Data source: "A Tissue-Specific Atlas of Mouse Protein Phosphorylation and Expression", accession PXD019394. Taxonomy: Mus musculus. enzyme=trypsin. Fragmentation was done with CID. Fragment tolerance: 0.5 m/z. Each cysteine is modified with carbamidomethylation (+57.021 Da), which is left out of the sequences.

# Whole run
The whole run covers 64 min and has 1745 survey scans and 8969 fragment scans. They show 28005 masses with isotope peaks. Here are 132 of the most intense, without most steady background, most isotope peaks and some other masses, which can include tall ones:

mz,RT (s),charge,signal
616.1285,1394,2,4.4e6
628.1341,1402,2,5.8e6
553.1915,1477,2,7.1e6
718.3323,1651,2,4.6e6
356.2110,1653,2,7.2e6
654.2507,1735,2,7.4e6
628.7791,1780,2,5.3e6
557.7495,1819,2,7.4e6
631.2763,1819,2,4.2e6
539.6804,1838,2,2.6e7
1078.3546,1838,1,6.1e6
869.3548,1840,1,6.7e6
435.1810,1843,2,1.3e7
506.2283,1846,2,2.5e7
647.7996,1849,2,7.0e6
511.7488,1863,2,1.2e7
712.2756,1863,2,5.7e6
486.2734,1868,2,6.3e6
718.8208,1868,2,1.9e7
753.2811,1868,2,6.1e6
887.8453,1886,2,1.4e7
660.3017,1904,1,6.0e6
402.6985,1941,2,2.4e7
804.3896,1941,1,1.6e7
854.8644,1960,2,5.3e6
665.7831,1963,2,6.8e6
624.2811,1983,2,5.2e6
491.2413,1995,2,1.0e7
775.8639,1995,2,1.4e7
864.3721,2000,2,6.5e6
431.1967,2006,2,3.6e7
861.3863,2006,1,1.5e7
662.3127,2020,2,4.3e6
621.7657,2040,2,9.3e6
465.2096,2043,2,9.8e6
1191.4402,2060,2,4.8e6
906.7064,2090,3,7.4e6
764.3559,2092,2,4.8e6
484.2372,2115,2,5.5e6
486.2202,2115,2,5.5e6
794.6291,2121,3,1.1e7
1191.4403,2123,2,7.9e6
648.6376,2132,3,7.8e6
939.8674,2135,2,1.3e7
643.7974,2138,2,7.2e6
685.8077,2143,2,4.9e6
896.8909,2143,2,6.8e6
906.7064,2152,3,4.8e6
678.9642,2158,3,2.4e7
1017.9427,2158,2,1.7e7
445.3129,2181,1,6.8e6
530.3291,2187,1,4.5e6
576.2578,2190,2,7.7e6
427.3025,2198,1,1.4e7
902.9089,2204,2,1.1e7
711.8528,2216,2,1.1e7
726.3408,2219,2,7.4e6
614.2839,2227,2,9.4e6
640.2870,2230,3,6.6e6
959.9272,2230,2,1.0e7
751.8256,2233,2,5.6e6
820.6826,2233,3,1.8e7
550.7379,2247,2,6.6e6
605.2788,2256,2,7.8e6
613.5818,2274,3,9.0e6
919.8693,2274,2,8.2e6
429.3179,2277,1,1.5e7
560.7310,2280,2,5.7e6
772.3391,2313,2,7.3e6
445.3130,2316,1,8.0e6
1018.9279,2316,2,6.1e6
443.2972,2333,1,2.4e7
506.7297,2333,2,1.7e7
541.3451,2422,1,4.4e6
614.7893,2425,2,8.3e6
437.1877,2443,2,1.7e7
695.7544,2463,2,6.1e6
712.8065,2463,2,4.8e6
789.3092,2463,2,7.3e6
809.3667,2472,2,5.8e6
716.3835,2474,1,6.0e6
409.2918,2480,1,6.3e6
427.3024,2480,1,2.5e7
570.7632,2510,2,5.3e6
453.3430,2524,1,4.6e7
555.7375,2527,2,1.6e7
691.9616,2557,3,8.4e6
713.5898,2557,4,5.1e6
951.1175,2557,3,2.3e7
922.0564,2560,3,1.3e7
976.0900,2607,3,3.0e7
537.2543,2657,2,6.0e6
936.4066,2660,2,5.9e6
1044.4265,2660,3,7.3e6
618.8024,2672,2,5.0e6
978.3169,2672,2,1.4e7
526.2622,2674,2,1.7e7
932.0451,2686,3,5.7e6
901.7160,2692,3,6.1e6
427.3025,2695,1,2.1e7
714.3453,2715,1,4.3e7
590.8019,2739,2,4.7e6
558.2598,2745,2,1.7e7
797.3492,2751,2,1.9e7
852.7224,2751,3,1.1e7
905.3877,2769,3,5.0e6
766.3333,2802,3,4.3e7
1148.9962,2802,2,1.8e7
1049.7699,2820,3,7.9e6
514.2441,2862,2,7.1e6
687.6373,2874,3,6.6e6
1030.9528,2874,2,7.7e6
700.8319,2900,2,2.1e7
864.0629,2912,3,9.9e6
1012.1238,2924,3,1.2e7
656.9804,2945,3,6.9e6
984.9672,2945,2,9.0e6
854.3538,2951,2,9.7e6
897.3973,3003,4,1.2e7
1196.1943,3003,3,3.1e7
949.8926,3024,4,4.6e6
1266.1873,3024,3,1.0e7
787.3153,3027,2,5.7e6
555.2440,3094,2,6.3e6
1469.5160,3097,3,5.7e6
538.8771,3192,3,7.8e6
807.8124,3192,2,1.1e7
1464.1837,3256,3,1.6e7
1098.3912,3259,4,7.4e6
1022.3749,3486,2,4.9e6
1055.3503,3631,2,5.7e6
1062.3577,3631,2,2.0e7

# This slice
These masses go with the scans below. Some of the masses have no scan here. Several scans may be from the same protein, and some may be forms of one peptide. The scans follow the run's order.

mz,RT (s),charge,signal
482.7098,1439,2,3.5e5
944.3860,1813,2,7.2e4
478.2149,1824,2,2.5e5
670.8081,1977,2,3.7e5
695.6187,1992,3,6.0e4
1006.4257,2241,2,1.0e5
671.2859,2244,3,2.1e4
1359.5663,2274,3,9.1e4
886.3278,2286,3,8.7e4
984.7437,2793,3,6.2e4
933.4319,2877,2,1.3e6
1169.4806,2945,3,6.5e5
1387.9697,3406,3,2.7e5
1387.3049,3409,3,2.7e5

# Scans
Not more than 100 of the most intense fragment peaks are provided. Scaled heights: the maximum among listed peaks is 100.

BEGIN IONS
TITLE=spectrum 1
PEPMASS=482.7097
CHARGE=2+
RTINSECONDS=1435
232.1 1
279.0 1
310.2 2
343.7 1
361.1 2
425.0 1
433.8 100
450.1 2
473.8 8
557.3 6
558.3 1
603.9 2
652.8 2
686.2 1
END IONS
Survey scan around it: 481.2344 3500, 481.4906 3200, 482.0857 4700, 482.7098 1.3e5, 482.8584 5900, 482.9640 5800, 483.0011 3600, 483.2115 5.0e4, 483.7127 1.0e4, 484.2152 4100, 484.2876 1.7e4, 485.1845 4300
Interpreted peaks: 232.1 = y2; 279.0 = b2; 310.2 = b3-H3PO4; 361.1 = y3; 433.8 = prec-H3PO4++; 473.8 = prec-H2O++; 557.3 = y5; 558.3 = y5 iso1
Likeliest peptide: T(ph)PEPVEGR, almost certain

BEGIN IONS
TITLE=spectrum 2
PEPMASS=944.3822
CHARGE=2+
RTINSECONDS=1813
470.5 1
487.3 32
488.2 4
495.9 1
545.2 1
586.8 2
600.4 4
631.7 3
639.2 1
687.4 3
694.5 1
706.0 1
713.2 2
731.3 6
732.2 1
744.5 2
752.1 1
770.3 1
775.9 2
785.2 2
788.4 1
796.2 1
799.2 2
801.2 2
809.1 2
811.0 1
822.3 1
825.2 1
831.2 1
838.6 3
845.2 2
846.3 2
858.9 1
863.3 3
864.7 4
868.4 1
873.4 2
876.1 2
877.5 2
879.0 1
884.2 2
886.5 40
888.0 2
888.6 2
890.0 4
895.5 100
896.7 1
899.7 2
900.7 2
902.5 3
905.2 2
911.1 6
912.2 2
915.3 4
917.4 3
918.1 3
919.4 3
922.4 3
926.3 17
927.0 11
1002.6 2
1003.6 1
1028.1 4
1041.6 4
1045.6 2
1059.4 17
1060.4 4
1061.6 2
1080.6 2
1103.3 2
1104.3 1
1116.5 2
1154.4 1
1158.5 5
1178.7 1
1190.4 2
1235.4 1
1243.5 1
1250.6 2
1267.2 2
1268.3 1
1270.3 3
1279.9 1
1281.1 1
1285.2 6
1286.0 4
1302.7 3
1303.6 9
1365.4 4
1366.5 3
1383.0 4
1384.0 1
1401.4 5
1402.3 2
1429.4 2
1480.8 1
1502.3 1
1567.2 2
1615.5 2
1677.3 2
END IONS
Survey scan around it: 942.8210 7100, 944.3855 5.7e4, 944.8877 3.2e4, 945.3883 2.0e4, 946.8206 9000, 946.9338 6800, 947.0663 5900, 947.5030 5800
Interpreted peaks: 487.3 = y4; 545.2 = b7-H3PO4; 600.4 = y5; 687.4 = y6; 731.3 = b9-H3PO4; 732.2 = b9-H3PO4 iso1; 788.4 = b10-H3PO4; 838.6 = y19-H3PO4++; 845.2 = b11-H3PO4; 886.5 = b10; 895.5 = prec-H3PO4++; 902.5 = b12-H3PO4; 915.3 = a11; 926.3 = b11-NH3; 1002.6 = y11; 1003.6 = y11 iso1; 1041.6 = y12-H2O; 1059.4 = y12; 1060.4 = y12 iso1; 1116.5 = a14; 1158.5 = y13; 1190.4 = b16-H3PO4; 1270.3 = b16-H2O; 1302.7 = y15; 1303.6 = b17-H3PO4; 1401.4 = b17; 1402.3 = b17 iso1
Likeliest peptide: GGGS(ph)CSGSVGGGGSGSLPSQR, about even; GGGSCS(ph)GSVGGGGSGSLPSQR, less likely; GGGSCSGS(ph)VGGGGSGSLPSQR, less likely

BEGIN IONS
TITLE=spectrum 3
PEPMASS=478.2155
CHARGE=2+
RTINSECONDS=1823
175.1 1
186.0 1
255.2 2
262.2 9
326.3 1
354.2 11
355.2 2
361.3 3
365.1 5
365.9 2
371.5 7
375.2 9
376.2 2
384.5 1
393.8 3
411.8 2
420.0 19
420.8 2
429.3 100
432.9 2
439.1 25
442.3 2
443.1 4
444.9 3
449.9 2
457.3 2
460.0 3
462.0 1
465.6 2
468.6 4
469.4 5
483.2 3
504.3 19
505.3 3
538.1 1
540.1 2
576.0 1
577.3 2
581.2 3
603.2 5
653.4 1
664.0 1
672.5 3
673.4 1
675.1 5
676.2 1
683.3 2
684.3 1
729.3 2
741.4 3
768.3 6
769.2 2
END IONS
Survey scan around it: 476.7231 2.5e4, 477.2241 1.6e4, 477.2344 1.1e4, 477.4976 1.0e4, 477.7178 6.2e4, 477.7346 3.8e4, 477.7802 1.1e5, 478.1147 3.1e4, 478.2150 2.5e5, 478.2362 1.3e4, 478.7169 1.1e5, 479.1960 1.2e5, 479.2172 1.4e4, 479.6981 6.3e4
Interpreted peaks: 255.2 = b4-H3PO4; 354.2 = b5-H3PO4; 355.2 = b5-H3PO4 iso1; 375.2 = y3; 376.2 = y3 iso1; 393.8 = y8-H3PO4++; 429.3 = prec-H3PO4++; 483.2 = b6-H3PO4; 504.3 = y4; 505.3 = y4 iso1; 581.2 = b6; 603.2 = y5; 672.5 = y6-H3PO4; 673.4 = y6-H3PO4 iso1; 683.3 = b8-H3PO4; 684.3 = b8-H3PO4 iso1; 729.3 = y7-H3PO4
Likeliest peptide: AGGS(ph)VESLR, highly likely

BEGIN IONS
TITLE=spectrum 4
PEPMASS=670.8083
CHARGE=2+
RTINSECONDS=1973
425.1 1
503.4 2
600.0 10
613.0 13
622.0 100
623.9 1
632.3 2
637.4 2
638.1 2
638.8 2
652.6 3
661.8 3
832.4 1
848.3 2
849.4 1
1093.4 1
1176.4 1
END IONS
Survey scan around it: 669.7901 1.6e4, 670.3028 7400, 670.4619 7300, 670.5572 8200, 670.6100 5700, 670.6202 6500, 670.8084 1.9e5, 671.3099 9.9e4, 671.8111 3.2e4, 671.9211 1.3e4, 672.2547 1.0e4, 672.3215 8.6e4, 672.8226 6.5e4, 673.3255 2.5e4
Interpreted peaks: 622.0 = prec-H3PO4++; 661.8 = prec-H2O++; 848.3 = y7; 849.4 = y7 iso1; 1093.4 = b9; 1176.4 = b10-H2O
Likeliest peptide: (pyro)-QTS(ph)IETDRVTK, less likely; (pyro)-QT(ph)SIETDRVTK, less likely

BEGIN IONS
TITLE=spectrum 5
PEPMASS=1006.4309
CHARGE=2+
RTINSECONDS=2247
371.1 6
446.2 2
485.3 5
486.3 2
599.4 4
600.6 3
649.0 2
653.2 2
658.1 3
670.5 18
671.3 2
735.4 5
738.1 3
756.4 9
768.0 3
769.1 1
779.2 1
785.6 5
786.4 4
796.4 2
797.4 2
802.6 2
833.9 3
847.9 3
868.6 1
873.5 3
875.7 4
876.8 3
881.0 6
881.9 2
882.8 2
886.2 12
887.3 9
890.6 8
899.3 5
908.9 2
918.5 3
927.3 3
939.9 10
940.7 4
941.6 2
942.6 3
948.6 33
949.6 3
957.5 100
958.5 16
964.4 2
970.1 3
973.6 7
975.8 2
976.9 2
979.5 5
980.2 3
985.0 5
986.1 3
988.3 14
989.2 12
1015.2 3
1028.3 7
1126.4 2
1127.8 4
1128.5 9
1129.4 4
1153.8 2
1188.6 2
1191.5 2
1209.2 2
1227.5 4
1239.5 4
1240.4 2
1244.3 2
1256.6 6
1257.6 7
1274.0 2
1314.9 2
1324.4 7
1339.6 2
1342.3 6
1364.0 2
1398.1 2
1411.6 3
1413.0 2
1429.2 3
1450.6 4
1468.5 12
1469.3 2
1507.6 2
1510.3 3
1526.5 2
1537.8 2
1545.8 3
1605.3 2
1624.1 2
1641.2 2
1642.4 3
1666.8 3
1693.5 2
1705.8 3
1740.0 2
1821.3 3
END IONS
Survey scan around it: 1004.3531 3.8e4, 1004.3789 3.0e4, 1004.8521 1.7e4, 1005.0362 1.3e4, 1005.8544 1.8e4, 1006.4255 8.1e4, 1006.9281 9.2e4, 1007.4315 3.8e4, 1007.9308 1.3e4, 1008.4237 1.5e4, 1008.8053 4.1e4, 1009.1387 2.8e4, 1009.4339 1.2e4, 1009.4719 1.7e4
Interpreted peaks: 371.1 = y3; 446.2 = b5-H3PO4; 485.3 = y4; 486.3 = y4 iso1; 599.4 = y5; 658.1 = b7-H3PO4; 670.5 = y6; 671.3 = y6 iso1; 738.1 = b7-H2O; 756.4 = b7; 886.2 = y8; 887.3 = y8 iso1; 890.6 = y16++; 899.3 = b9-H3PO4; 957.5 = prec-H3PO4++; 980.2 = b9-NH3; 1028.3 = b10-H3PO4; 1128.5 = y10; 1227.5 = b11; 1239.5 = y11-NH3; 1240.4 = y11-NH3 iso1; 1244.3 = b12-H3PO4; 1256.6 = y11; 1324.4 = b12-H2O; 1342.3 = b12; 1450.6 = y13-H2O; 1468.5 = y13; 1469.3 = y13 iso1; 1510.3 = b14-NH3; 1537.8 = y14-H3PO4
Likeliest peptide: MTSGS(ph)PDQLETDANNPVR, highly likely

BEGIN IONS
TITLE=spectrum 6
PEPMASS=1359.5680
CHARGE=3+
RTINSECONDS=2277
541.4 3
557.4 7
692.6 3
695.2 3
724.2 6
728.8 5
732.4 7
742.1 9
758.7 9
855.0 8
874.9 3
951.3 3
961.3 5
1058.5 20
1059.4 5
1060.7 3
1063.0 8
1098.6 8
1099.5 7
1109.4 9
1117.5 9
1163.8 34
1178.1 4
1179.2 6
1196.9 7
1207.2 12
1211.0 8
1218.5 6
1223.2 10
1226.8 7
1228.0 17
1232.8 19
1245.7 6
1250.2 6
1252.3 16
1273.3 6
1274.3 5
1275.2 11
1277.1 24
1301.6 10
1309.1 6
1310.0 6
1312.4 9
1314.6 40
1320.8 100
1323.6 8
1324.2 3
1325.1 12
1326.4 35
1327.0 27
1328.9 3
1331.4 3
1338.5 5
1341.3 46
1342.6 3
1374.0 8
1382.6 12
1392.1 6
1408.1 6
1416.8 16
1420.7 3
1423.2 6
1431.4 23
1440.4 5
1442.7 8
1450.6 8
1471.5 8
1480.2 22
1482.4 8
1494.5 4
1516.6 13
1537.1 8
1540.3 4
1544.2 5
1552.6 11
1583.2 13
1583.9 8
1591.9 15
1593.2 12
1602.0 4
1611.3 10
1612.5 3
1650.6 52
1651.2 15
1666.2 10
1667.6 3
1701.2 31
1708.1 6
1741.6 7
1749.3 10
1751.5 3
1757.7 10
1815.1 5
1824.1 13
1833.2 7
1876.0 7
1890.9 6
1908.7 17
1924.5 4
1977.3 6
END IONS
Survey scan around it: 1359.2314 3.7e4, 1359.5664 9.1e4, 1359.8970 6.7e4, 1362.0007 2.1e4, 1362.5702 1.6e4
Interpreted peaks: 557.4 = y5; 1058.5 = y10; 1059.4 = y10 iso1; 1117.5 = b20-H3PO4++; 1163.8 = y22++; 1179.2 = y23-H3PO4++; 1228.0 = y23++; 1232.8 = y12; 1314.6 = y13-NH3 or a12; 1323.6 = b24-H3PO4++; 1326.4 = prec-H3PO4+++; 1342.6 = b12; 1382.6 = y26-H3PO4++; 1416.8 = b26-H3PO4++; 1431.4 = y27-H3PO4++ or y26++; 1442.7 = y14-H2O; 1480.2 = y27++; 1537.1 = y28++; 1552.6 = b29-H3PO4++ or y29-H3PO4++; 1650.6 = y30++; 1701.2 = y31++; 1908.7 = b35++
Likeliest peptide: SNQDTETPENPET(ph)PEGSEKT(ph)PDAEVSSPSESTPAELK via the M+2 peak, about even; SNQDTETPENPET(ph)PEGS(ph)EKTPDAEVSSPSESTPAELK via the M+2 peak, less likely; SNQDTETPENPET(ph)PEGSEKTPDAEVSS(ph)PSESTPAELK via the M+2 peak, less likely; SNQDTETPEN(deam)PET(ph)PEGSEKTPDAEVS(ph)SPSESTPAELK via the M+1 peak, less likely

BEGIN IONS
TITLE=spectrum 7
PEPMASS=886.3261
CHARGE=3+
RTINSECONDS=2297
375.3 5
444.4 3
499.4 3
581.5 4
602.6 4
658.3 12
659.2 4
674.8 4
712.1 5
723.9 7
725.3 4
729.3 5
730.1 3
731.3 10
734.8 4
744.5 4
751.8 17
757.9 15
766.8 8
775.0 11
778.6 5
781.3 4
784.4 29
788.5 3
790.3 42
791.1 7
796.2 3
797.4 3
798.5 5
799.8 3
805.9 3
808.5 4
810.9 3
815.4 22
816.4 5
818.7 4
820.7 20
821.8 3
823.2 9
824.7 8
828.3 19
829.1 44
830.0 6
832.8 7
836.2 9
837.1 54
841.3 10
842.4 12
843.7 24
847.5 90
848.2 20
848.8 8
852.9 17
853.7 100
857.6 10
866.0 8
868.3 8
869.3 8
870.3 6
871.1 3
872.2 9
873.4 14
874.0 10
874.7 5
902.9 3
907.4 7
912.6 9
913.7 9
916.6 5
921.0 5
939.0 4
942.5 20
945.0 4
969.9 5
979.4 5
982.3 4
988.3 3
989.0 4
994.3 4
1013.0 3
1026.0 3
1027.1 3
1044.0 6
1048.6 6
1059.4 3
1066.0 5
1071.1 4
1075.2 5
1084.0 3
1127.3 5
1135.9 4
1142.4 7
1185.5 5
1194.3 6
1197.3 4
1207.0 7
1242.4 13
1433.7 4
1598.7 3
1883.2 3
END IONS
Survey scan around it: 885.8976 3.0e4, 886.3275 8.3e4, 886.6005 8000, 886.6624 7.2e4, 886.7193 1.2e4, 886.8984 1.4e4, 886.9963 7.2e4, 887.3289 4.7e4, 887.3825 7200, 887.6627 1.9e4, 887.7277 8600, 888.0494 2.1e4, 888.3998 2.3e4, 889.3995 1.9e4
Interpreted peaks: 375.3 = y3; 658.3 = y6; 659.2 = y6 iso1; 731.3 = b13-H3PO4++; 757.9 = y21-H3PO4+++ or y20+++; 766.8 = b14-H3PO4++; 790.3 = y21+++; 824.7 = b15-H3PO4++; 828.3 = b22+++ or b8-NH3; 829.1 = y22+++; 841.3 = y14-H2O++; 853.7 = prec-H3PO4+++; 868.3 = b16-H3PO4++; 873.4 = b15++; 912.6 = y8; 942.5 = y16++; 979.4 = y18-H3PO4++; 1044.0 = y19-H3PO4++; 1242.4 = y22++ or b22++
Likeliest peptide: (ac)-MDPSETAALHHCS(ph)ADSS(ph)PADEAR, more likely than not; (ac)-MDPSET(ph)AALHHCSADSS(ph)PADEAR, less likely; (ac)-MDPS(ph)ETAALHHCSADSS(ph)PADEAR, less likely

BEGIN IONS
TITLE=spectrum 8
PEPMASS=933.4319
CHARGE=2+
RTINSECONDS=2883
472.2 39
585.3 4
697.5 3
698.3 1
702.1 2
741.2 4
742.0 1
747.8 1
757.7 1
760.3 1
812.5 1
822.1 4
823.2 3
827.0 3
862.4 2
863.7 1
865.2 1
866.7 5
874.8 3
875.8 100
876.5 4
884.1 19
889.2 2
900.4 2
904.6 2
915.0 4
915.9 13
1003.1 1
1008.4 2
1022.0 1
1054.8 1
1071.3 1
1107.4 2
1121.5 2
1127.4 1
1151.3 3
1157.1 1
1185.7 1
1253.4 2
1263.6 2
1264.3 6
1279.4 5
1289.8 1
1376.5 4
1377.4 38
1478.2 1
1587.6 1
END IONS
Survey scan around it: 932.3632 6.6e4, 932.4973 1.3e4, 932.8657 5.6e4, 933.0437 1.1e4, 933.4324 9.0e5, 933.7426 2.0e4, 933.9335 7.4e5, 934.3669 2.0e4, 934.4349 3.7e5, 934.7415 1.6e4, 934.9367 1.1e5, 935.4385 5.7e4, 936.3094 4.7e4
Interpreted peaks: 472.2 = y4; 585.3 = y5; 760.3 = b8-H3PO4; 884.1 = prec-H3PO4++; 1151.3 = b10-NH3; 1263.6 = b11-H2O; 1264.3 = b11-NH3; 1376.5 = b12-H2O; 1377.4 = b12-NH3
Likeliest peptide: QPAS(ph)LHGST(ph)ELLPLSR, more likely than not; QPAS(ph)LHGS(ph)TELLPLSR, less likely; QPASLHGS(ph)T(ph)ELLPLSR, less likely

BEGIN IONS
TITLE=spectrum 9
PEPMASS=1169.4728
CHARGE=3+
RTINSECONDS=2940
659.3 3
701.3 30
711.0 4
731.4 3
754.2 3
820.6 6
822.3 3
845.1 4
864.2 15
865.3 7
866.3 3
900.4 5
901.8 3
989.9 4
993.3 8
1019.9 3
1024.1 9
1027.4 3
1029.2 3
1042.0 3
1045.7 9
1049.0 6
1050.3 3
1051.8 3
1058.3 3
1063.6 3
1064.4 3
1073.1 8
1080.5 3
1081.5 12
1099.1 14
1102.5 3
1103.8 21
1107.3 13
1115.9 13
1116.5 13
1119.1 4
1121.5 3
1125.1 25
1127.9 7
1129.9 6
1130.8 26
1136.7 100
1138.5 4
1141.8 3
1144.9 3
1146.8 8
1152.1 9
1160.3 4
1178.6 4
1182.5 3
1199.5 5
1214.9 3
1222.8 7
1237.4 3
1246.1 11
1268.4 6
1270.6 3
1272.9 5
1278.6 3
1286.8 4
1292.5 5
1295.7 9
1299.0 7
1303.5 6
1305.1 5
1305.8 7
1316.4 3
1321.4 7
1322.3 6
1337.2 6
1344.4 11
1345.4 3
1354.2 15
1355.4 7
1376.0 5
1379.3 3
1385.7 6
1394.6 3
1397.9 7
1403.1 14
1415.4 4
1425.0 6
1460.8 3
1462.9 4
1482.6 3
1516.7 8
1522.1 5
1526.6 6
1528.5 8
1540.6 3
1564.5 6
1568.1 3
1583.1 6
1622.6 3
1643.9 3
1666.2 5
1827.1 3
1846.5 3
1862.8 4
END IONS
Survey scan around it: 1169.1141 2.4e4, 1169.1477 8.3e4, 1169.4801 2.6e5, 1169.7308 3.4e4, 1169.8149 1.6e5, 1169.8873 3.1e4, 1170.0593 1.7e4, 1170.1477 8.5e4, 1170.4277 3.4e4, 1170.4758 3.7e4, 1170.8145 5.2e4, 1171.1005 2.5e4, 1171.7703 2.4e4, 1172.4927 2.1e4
Interpreted peaks: 701.3 = y6; 864.2 = y7; 865.3 = y7 iso1; 993.3 = y8; 1045.7 = b18++; 1081.5 = b19++; 1115.9 = b20-H3PO4++; 1136.7 = prec-H3PO4+++; 1182.5 = b11-H3PO4; 1246.1 = y22-H3PO4++; 1321.4 = b23++; 1344.4 = y11; 1345.4 = y11 iso1; 1354.2 = b24-H3PO4++; 1376.0 = y24-H3PO4++; 1403.1 = b24++; 1415.4 = y12; 1425.0 = y24++; 1528.5 = y13
Likeliest peptide: NLNNSNLFS(ph)PVNHDSEDLAS(ph)PSEYPENGER via the M+1 peak, more likely than not; NLNNSNLFS(ph)PVNHDSEDLASPS(ph)EYPENGER via the M+1 peak, less likely

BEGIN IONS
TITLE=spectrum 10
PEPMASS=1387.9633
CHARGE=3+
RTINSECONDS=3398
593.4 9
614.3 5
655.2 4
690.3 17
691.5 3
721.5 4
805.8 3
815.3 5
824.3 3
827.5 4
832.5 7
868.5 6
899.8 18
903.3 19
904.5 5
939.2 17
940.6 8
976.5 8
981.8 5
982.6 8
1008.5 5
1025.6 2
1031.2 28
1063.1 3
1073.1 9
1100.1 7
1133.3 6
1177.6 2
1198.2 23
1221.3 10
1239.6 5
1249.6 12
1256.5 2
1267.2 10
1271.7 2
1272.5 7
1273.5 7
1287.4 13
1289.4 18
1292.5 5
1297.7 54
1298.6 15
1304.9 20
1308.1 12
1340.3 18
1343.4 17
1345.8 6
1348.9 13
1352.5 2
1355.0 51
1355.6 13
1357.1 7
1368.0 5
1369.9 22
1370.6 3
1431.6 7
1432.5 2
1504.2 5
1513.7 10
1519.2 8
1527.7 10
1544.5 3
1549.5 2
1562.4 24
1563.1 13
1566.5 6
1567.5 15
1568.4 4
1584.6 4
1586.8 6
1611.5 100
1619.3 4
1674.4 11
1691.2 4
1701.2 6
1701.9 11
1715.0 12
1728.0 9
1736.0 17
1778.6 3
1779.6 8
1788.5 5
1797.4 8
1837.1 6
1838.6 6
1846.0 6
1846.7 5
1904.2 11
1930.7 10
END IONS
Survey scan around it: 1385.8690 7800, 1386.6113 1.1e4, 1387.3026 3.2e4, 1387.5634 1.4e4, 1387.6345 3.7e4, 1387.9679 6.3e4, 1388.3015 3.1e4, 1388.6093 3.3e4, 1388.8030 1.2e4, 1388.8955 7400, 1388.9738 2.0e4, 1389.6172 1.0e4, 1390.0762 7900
Interpreted peaks: 593.4 = y5; 690.3 = y6; 691.5 = y6 iso1; 939.2 = b10; 1031.2 = y18++; 1287.4 = y35+++; 1297.7 = y23++; 1355.0 = prec-H3PO4+++; 1355.6 = y12; 1544.5 = b29-H3PO4++; 1567.5 = b15; 1568.4 = b15 iso1; 1611.5 = y28++; 1619.3 = y29-H3PO4++; 1736.0 = b33-H3PO4++ or b32++; 1779.6 = y15; 1797.4 = y33-H3PO4++; 1930.7 = y35++
Likeliest peptide: TEAPAPASTIPQ(deam)ESWPGPT(ph)TPSPT(ph)SRPPWAVDPAFAER via the M+1 peak, less likely; TEAPAPASTIPQESWPGPTT(ph)PS(ph)PTSRPPWAVDPAFAER via the M+2 peak, less likely; TEAPAPASTIPQESWPGPTT(ph)PSPTS(ph)RPPWAVDPAFAER via the M+2 peak, less likely; TEAPAPASTIPQESWPGPT(ph)TPS(ph)PTSRPPWAVDPAFAER via the M+2 peak, less likely

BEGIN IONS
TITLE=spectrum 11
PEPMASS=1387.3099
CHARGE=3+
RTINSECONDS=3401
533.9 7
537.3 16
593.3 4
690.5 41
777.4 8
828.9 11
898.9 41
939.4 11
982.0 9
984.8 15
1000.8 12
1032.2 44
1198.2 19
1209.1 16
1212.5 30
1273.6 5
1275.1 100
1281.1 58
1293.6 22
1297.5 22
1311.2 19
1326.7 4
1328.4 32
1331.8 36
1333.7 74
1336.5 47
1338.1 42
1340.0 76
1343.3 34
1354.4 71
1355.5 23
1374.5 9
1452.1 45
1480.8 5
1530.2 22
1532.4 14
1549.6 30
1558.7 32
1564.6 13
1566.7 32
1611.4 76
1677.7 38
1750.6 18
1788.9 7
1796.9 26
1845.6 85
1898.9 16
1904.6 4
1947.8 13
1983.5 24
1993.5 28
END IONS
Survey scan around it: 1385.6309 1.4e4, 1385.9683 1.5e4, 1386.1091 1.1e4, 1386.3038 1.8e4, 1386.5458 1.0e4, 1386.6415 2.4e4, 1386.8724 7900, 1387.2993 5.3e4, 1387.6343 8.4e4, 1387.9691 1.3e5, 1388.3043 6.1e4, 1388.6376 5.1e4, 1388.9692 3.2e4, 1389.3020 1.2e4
Interpreted peaks: 593.3 = y5; 690.5 = y6; 898.9 = y16++; 939.4 = b10; 982.0 = y18-H3PO4++; 1209.1 = y22++; 1293.6 = b13; 1452.1 = b27++; 1611.4 = y28++; 1796.9 = y16; 1845.6 = y33++; 1993.5 = b37++
Likeliest peptide: TEAPAPASTIPQES(ph)WPGPTTPS(ph)PTSRPPWAVDPAFAER, less likely; TEAPAPASTIPQESWPGPTT(ph)PS(ph)PTSRPPWAVDPAFAER, less likely; TEAPAPASTIPQESWPGPT(ph)TPS(ph)PTSRPPWAVDPAFAER, less likely; TEAPAPASTIPQES(ph)WPGPTT(ph)PSPTSRPPWAVDPAFAER, less likely

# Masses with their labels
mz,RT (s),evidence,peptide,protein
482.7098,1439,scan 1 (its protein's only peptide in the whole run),T(ph)PEPVEGR,Rsph3a (or a close relative) (rests on one peptide)
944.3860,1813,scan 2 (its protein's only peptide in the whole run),GGGS(ph)CSGSVGGGGSGSLPSQR (site uncertain),Casc3 (rests on one peptide)
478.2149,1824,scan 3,AGGS(ph)VESLR,Sash1
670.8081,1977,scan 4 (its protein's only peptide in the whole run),(pyro)-QTS(ph)IETDRVTK (only a guess),"Rabgef1, if the peptide is right (rests on one peptide)"
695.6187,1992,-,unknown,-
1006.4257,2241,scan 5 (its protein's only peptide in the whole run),MTSGS(ph)PDQLETDANNPVR,Rimbp3 (rests on one peptide)
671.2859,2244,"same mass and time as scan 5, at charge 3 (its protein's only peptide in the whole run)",MTSGS(ph)PDQLETDANNPVR,Rimbp3 (rests on one peptide)
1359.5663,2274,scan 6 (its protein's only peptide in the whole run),SNQDTETPENPET(ph)PEGSEKT(ph)PDAEVSSPSESTPAELK via the M+2 peak (modification uncertain),Gm11992 (rests on one peptide)
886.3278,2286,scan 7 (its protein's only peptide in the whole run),(ac)-MDPSETAALHHCS(ph)ADSS(ph)PADEAR (site uncertain),Dmrtc2 (rests on one peptide)
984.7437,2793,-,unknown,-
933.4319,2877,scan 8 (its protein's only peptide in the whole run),QPAS(ph)LHGST(ph)ELLPLSR (site uncertain),Rabep2 (rests on one peptide)
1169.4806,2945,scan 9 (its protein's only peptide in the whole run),NLNNSNLFS(ph)PVNHDSEDLAS(ph)PSEYPENGER via the M+1 peak (site uncertain),Nup98 (rests on one peptide)
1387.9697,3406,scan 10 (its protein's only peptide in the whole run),TEAPAPASTIPQ(deam)ESWPGPT(ph)TPSPT(ph)SRPPWAVDPAFAER via the M+1 peak (only a guess),"Pdlim7, if the peptide is right (rests on one peptide)"
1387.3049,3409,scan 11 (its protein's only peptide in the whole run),TEAPAPASTIPQES(ph)WPGPTTPS(ph)PTSRPPWAVDPAFAER (only a guess),"Pdlim7, if the peptide is right (rests on one peptide)"